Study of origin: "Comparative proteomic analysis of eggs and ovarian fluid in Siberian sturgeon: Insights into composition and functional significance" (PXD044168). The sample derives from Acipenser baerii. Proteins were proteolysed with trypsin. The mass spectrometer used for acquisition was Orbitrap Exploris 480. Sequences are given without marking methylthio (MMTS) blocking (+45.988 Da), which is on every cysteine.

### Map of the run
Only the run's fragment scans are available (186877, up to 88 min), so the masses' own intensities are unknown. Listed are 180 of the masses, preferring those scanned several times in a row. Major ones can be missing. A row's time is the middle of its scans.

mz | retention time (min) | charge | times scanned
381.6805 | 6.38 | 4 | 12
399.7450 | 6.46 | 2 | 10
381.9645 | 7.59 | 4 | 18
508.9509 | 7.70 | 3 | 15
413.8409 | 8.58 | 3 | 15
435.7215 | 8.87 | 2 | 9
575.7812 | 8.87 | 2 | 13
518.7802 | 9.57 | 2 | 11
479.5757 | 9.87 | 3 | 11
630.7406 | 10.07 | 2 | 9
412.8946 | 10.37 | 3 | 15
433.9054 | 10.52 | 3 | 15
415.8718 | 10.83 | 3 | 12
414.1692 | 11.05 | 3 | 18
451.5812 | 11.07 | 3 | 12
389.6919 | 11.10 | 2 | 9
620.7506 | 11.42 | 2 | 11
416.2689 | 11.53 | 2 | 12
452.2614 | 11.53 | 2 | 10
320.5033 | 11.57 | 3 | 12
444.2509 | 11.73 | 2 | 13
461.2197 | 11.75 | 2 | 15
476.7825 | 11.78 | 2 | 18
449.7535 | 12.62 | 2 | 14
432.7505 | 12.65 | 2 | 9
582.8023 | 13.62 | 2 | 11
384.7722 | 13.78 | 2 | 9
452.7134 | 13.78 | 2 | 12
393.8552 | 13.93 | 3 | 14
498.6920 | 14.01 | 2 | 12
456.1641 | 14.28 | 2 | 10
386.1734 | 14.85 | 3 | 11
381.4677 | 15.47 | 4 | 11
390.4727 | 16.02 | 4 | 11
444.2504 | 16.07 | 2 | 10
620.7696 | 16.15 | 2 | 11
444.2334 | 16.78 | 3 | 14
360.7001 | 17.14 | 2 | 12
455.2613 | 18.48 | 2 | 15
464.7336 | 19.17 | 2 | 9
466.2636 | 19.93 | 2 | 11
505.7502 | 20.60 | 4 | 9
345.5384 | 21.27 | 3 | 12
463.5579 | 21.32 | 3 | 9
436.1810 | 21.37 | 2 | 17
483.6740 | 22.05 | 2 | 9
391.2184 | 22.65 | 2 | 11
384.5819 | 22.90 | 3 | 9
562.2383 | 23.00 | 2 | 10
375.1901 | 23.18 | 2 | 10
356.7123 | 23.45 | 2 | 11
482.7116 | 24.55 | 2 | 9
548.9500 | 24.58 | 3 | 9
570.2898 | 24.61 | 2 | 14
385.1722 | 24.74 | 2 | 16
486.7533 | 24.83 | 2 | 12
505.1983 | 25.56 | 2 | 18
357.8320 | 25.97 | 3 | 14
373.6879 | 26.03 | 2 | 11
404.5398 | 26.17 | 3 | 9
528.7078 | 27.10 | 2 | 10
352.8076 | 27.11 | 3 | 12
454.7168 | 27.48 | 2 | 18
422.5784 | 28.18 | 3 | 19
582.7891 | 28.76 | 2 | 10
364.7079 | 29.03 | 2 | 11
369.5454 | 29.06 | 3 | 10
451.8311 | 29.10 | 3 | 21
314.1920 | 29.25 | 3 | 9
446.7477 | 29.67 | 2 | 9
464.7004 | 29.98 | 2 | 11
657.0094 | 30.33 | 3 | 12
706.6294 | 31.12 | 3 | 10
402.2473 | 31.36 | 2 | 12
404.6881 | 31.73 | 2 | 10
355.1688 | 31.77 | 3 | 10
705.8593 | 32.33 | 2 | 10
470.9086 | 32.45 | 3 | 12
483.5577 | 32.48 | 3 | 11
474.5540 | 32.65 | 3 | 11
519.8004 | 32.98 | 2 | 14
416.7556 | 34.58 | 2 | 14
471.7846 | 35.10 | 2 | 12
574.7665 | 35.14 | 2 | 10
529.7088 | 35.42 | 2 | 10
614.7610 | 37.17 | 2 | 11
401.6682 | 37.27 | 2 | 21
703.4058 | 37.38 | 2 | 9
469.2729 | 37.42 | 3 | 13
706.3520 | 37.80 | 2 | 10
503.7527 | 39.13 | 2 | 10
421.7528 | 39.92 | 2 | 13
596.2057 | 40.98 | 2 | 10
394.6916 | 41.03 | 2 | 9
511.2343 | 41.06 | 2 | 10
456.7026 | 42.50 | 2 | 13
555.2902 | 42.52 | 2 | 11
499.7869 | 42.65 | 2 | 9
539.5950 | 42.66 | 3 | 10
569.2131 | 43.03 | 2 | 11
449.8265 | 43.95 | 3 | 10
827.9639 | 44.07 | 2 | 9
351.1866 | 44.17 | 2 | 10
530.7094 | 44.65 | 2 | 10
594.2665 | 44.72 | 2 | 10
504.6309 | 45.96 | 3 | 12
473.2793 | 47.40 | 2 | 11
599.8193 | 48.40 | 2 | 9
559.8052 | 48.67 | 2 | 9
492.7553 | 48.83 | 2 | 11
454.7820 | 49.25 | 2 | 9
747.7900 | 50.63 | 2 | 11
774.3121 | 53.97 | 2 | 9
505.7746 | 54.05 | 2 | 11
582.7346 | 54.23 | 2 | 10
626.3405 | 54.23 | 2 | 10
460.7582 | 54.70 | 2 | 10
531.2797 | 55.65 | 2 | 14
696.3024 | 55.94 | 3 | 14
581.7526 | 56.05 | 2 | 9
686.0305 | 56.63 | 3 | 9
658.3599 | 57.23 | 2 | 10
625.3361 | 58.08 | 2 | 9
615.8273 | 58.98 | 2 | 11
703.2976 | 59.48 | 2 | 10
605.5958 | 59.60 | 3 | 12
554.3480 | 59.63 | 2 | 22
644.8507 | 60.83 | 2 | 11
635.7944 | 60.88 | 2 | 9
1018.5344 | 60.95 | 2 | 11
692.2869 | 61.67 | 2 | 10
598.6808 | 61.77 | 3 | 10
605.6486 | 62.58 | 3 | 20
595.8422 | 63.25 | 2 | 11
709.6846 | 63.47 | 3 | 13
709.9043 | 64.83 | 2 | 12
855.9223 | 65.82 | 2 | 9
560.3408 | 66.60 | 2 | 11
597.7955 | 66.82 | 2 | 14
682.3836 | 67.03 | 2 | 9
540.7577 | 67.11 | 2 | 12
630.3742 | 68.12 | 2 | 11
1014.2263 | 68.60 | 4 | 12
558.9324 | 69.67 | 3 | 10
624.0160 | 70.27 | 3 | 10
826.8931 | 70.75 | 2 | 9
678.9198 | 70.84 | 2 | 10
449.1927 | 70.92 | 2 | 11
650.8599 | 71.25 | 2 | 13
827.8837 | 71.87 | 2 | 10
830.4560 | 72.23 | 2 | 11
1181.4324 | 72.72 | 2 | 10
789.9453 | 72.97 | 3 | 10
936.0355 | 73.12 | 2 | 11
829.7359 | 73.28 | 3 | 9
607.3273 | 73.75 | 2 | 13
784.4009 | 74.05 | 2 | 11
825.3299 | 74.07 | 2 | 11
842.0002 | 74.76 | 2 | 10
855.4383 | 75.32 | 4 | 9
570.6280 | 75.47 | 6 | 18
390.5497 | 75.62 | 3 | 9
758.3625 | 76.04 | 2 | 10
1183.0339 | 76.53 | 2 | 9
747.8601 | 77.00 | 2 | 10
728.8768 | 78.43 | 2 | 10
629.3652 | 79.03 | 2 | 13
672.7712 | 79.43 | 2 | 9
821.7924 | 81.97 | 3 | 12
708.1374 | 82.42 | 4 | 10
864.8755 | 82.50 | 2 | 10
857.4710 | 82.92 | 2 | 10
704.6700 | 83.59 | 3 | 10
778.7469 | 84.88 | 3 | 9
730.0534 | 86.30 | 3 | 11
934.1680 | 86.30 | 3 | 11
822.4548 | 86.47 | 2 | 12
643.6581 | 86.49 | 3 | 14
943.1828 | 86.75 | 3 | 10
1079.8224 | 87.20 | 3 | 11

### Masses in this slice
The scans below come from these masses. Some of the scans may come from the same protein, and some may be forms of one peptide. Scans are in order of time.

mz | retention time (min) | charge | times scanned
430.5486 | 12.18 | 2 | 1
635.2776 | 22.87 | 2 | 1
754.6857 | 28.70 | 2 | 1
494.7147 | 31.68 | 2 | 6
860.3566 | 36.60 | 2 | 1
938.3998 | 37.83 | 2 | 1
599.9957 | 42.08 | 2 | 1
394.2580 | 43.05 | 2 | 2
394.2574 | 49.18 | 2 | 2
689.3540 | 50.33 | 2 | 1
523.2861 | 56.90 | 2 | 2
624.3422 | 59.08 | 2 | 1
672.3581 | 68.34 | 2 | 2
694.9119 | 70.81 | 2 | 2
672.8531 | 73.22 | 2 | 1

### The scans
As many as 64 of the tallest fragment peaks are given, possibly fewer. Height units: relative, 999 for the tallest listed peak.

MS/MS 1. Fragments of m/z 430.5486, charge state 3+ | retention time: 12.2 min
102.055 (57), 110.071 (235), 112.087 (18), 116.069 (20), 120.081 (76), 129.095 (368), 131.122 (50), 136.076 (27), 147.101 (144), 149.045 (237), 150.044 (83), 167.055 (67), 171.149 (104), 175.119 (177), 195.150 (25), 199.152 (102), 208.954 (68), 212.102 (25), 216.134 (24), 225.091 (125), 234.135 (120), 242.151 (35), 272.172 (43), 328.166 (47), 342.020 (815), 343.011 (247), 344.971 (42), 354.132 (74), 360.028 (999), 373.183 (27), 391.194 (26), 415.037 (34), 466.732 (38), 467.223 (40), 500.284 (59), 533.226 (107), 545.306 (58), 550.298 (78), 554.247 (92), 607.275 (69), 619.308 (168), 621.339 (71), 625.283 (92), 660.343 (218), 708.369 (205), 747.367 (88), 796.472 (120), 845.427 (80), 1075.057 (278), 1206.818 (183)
Possible identities:
* EQVSHSAFVER via the M+1 peak (highly likely, 95%)
Assigned peaks:
110.071  imm(H)
708.369  y6
175.119  y1
845.427  y7
550.298  y4
120.081  imm(F)
621.339  y5
102.055  a1
466.732  y8(2+)
112.087  imm(R-NH3)

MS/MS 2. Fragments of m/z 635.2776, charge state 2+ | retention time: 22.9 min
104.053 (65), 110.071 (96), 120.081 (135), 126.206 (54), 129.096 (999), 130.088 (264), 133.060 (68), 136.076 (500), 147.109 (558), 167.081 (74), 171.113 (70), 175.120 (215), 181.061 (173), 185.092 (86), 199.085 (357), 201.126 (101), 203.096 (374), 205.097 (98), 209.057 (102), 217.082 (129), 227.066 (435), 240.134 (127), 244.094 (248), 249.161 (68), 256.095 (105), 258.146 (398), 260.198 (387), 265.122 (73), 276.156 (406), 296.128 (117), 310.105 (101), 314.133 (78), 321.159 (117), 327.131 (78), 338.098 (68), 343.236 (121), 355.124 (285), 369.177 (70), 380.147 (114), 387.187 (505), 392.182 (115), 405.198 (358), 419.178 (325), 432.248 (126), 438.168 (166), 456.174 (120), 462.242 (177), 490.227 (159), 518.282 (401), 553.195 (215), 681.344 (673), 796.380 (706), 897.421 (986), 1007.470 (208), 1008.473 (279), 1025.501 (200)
Possible identities:
* EDQTDYLEEK (almost certain, 99%)
Assigned peaks:
897.421  y7
796.380  y6
681.344  y5
387.187  y3-H2O
136.076  imm(Y)
227.066  b2-H2O
276.156  y2
518.282  y4
258.146  y2-H2O
405.198  y3
355.124  b3-H2O
130.088  y1-NH3
244.094  internal DQ
1007.470  y8-H2O
217.082  a2
456.174  b4-H2O
392.182  internal DYL
380.147  internal TDY

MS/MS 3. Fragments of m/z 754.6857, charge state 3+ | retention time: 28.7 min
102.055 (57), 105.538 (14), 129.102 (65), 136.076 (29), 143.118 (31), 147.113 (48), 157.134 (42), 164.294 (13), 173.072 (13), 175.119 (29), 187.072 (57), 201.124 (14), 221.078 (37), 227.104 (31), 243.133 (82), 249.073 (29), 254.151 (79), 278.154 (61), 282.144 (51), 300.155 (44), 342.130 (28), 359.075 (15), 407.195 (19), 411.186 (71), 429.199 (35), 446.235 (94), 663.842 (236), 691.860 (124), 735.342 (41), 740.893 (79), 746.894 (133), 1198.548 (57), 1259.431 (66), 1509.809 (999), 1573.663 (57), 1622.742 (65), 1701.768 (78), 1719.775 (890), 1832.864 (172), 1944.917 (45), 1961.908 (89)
Possible identities:
* EGLELPEDEEEKKQAEEMK via the M+1 peak (almost certain, 99%)
Assigned peaks:
1719.775  y14
1832.864  y15
1961.908  y16
243.133  internal LE
1701.768  y14-H2O
411.186  b4-H2O
129.102  y1-H2O
278.154  y2
102.055  a1
187.072  b2
282.144  b3-H2O
147.113  y1
300.155  b3
735.342  y6
429.199  b4
227.104  internal PE
342.130  internal PED
407.195  y3

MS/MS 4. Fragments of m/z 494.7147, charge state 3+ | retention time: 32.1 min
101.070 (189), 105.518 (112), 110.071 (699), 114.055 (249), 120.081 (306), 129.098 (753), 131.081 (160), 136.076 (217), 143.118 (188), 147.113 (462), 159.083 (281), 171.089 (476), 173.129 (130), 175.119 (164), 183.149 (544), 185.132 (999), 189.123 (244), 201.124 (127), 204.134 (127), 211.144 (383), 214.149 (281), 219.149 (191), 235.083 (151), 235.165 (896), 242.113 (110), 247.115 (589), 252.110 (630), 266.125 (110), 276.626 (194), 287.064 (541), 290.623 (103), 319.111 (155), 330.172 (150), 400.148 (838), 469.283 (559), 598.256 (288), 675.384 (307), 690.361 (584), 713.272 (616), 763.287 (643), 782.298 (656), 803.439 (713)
Possible identities: not identified

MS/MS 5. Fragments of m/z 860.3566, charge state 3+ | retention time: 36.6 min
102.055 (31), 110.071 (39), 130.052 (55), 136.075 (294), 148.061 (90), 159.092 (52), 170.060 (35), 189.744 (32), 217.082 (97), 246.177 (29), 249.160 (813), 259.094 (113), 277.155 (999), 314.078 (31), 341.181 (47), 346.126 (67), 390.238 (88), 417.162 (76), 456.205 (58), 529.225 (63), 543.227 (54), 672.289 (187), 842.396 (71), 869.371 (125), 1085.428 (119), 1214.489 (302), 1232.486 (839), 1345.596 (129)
Possible identities:
* EEEDKPEIEDVGSDEEEDDKDK (about even, 50%)
Assigned peaks:
1214.489  b10
259.094  b2
390.238  y3
102.055  a1

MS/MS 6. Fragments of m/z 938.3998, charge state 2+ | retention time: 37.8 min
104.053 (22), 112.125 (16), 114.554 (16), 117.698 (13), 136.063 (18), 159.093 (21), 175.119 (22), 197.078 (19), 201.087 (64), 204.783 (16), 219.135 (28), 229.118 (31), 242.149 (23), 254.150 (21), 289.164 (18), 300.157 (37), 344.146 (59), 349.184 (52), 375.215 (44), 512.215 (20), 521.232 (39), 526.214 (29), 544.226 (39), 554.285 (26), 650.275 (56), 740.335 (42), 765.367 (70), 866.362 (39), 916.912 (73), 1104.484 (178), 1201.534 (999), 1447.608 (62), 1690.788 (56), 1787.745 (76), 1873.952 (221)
Possible identities:
* EAVEDMPPLEDEGDSSR (almost certain, 99%)
Assigned peaks:
1201.534  y11
1104.484  y10
201.087  b2
1447.608  y13
344.146  internal VED
650.275  y6
349.184  y3
544.226  b5
521.232  y5
300.157  b3
229.118  internal VE
526.214  b5-H2O
175.119  y1
104.053  imm(M)

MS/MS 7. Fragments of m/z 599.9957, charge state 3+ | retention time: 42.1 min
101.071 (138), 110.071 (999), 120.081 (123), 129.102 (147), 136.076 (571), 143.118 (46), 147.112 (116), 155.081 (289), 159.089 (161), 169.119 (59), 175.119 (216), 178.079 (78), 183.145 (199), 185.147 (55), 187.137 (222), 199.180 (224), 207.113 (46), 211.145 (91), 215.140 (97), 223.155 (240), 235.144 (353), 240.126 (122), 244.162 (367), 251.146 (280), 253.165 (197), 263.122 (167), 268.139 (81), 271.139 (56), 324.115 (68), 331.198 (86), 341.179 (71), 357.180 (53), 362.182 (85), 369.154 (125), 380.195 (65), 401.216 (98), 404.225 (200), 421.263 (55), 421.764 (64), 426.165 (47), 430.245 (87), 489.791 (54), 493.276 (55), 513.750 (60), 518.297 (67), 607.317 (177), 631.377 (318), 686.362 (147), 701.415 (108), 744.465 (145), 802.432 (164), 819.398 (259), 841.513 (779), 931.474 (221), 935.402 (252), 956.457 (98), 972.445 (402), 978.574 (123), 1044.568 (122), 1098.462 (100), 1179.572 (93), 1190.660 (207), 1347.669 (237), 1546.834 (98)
Possible identities:
* HLEINPDHPIIETLR via the M+1 peak (almost certain, 99%)
Assigned peaks:
110.071  imm(H)
841.513  y7
631.377  y5
251.146  b2
819.398  b7
223.155  a2
175.119  y1
1190.660  y10
607.317  b5
686.362  b6-H2O
744.465  y6
978.574  y8
1546.834  y13
956.457  b8
215.140  internal TL
211.145  internal PI
362.182  b3-H2O
518.297  y4
380.195  b3
421.764  y7(2+) isotope
493.276  b4
421.263  y7(2+)
489.791  y8(2+)

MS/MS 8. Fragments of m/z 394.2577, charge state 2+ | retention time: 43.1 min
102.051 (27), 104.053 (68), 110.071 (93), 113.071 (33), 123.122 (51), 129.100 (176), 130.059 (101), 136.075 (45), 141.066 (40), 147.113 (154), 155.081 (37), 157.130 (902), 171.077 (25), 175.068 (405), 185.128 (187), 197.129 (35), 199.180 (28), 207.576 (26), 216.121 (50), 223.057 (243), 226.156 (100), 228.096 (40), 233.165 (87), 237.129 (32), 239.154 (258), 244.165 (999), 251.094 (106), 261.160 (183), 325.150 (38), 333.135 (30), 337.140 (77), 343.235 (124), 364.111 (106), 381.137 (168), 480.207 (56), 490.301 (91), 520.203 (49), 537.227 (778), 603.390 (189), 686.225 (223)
Possible identities:
* ALLFVPK (highly likely, 90%)
* AIIFVPK (less likely, 5%)
Assigned peaks (first sequence):
244.165  y2
603.390  y5
185.128  b2
147.113  y1
343.235  y3
226.156  y2-H2O
490.301  y4
Probable second peptide in the scan: TCGVCGR (2+, m/z 394.14): y3 381.137, y4 480.207, y5 537.227, y6 686.225

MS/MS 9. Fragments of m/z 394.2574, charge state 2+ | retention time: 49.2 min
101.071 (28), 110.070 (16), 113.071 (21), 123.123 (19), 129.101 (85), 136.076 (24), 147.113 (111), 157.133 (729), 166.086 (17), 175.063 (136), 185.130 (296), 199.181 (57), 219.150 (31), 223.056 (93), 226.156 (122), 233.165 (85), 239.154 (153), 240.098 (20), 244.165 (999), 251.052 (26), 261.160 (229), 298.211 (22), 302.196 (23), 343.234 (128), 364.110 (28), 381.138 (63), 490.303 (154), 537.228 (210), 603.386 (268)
Same precursor as scan 8, but 6 min later. Recurring here: that scan's b2, y1, y2, y3, y4 and y5.
Possible identities:
* ALLFVPK (highly likely, 90%)
* AIIFVPK (less likely, 5%)
Assigned peaks (first sequence):
244.165  y2
157.133  a2
185.130  b2
603.386  y5
261.160  internal LF
490.303  y4
343.234  y3
226.156  y2-H2O
147.113  y1
129.101  y1-H2O
233.165  internal LF-CO
302.196  y5(2+)
298.211  b3

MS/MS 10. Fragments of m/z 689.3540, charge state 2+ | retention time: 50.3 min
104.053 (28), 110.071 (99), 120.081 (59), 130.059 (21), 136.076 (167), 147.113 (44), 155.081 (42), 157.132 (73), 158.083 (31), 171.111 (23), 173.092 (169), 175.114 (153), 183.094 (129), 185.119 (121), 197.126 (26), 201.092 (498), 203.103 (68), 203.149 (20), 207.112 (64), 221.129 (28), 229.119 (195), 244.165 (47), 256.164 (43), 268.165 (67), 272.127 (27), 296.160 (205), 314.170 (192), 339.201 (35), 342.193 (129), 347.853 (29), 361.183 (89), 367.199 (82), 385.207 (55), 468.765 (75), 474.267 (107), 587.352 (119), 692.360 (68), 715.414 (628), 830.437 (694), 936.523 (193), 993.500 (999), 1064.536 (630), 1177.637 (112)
Possible identities:
* EALAYDGALLGER (almost certain, 99%)
Assigned peaks:
993.500  y9
830.437  y8
1064.536  y10
715.414  y7
296.160  b3-H2O
314.170  b3
173.092  a2
136.076  imm(Y)
587.352  y5
474.267  y4
361.183  y3
367.199  b4-H2O
385.207  b4
256.164  internal ALA
171.111  internal LG

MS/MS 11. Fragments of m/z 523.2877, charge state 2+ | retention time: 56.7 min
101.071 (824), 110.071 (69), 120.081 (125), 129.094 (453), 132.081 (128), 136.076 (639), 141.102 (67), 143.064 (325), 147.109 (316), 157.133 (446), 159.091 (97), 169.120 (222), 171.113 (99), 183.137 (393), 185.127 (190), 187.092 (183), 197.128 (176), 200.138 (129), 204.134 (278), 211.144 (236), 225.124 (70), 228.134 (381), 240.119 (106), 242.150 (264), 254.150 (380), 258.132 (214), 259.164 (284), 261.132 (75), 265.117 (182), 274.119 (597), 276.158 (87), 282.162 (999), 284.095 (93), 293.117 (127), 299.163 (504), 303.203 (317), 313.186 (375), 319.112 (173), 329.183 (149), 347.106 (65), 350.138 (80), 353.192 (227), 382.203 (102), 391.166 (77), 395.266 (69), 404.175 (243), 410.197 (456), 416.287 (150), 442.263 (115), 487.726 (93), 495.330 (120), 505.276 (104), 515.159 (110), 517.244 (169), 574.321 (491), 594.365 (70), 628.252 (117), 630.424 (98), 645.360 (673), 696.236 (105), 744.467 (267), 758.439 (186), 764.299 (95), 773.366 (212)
Possible identities:
* DWNTLIVGK (more likely than not, 80%)
Assigned peaks:
274.119  a2
303.203  y3
204.134  y2
744.467  y7
416.287  y4
630.424  y6
159.091  imm(W)

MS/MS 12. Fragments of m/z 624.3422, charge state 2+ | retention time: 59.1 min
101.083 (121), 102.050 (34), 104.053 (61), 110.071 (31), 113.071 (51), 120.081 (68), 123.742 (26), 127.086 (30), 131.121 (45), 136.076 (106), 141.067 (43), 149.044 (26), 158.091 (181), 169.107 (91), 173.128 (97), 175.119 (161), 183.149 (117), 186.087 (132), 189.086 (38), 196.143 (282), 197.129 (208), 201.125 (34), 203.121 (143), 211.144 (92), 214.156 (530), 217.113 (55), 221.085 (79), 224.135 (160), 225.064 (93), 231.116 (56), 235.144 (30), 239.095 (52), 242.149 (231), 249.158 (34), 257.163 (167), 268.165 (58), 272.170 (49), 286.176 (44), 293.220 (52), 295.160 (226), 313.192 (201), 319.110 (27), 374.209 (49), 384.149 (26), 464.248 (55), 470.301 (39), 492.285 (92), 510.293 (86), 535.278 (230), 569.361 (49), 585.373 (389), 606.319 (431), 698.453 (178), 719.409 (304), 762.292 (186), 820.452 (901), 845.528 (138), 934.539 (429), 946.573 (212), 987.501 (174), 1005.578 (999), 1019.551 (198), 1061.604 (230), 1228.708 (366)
Possible identities:
* NADTFLPVTLR via the M+1 peak (almost certain, 99%)
Assigned peaks:
585.373  y5
1061.604  y9
946.573  y8
158.091  a2
698.453  y6
175.119  y1
845.528  y7
186.087  b2
120.081  imm(F)
470.301  y4-H2O
384.149  b4-H2O

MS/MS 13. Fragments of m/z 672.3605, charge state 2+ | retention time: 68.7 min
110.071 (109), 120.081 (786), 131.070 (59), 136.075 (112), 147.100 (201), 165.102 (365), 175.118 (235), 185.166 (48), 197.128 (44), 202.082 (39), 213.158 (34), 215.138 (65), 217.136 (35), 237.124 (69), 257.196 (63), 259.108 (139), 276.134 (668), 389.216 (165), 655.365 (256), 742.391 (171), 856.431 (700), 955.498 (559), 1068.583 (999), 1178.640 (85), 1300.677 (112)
Possible identities:
* FQLVNSYGLFR (almost certain, 99%)
Assigned peaks:
1068.583  y9
120.081  imm(F)
856.431  y7
276.134  b2
955.498  y8
655.365  y5
175.118  y1
742.391  y6
389.216  b3
259.108  b2-NH3
136.075  imm(Y)
1178.640  y10-H2O
185.166  internal LV-CO
202.082  internal NS
213.158  internal LV

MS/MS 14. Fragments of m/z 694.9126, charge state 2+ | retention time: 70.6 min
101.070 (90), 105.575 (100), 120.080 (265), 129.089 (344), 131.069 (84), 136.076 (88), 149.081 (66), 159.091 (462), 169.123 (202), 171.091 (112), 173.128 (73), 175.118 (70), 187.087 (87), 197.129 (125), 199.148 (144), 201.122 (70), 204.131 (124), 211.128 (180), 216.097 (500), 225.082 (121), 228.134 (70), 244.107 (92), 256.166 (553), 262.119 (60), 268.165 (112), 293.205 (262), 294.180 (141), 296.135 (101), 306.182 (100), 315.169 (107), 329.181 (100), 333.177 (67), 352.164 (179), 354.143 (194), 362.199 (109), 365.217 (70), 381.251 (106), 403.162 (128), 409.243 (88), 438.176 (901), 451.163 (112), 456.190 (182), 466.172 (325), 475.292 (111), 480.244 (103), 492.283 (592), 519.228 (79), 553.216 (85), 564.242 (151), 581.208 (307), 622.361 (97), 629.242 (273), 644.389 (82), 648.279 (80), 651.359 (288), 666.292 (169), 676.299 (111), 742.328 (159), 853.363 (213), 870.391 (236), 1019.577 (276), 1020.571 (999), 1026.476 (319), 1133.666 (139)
Possible identities:
* AAILPTSIFLTNK (highly likely, 90%)
Assigned peaks:
1020.571  y9
256.166  b3
120.080  imm(F)
1133.666  y10
475.292  y4
362.199  y3
622.361  y5

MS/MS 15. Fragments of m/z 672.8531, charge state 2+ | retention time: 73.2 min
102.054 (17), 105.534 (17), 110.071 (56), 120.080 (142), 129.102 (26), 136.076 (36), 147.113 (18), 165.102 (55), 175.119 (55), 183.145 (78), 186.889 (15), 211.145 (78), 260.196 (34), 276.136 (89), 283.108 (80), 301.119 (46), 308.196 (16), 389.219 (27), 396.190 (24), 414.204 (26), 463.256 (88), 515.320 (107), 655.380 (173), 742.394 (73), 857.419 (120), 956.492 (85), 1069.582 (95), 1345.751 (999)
Relative to scan 13, the neutral mass is about 0.99 Da heavier. Shared peaks include scan 13's b2, b3, y1 and y6. Shifted by that mass: that scan's y7 to 857.419, y8 to 956.492, y9 to 1069.582.
Possible identities:
* FQLVN[+0.9840]SYGLFR (almost certain, 99%)
Assigned peaks:
120.080  imm(F)
857.419  y7
1069.582  y9
276.136  b2
956.492  y8
742.394  y6
175.119  y1
136.076  imm(Y)
389.219  b3

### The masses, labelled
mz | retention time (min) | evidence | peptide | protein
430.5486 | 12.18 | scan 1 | EQVSHSAFVER via the M+1 peak | HSP90AA1
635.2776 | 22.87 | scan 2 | EDQTDYLEEK | HSP90AA1
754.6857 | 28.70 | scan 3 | EGLELPEDEEEKKQAEEMK via the M+1 peak | HSP90AA1
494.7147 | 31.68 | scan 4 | not assigned | -
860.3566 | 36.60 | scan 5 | EEEDKPEIEDVGSDEEEDDKDK (only a guess) | HSP90AA1, if the peptide is right
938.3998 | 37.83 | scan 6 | EAVEDMPPLEDEGDSSR | HSP90AA1
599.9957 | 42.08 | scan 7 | HLEINPDHPIIETLR via the M+1 peak | HSP90AA1
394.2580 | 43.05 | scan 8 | ALLFVPK | HSP90AA1
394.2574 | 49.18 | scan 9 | ALLFVPK | HSP90AA1
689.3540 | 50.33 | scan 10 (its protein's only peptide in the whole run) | EALAYDGALLGER | Eukaryotic translation initiation factor 4H (A0A444V3D0) (rests on one peptide)
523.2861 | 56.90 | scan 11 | DWNTLIVGK (uncertain) | Protein arginine N-methyltransferase 5 (A0A444U169), if the peptide is right
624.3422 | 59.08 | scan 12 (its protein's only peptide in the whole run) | NADTFLPVTLR via the M+1 peak | Lipase maturation factor (A0A662YP08) (rests on one peptide)
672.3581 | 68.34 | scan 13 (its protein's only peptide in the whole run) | FQLVNSYGLFR | Lipase maturation factor (A0A662YP08) (rests on one peptide)
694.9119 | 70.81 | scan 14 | AAILPTSIFLTNK | Protein arginine N-methyltransferase 5 (A0A444U169)
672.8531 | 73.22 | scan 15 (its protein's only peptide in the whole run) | FQLVN[+0.9840]SYGLFR | Lipase maturation factor (A0A662YP08) (rests on one peptide)

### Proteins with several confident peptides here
- Scans 1, 2, 3, 6, 7, 8 and 9: 6 peptides of Heat shock protein HSP 90-alpha (HSP90AA1, A0AAD8CW29, Acipenser oxyrinchus). These scans cover residues 194-203, 337-343, 498-508, 545-563, 631-645 and 709-725 of its 730 residues. Scan 5 may belong here too.
- Scans 12, 13 and 15: 2 peptides of Lipase maturation factor (EOD39_13992, A0A662YP08, Acipenser ruthenus). These scans cover residues 429-439 and 600-610 of its 693 residues.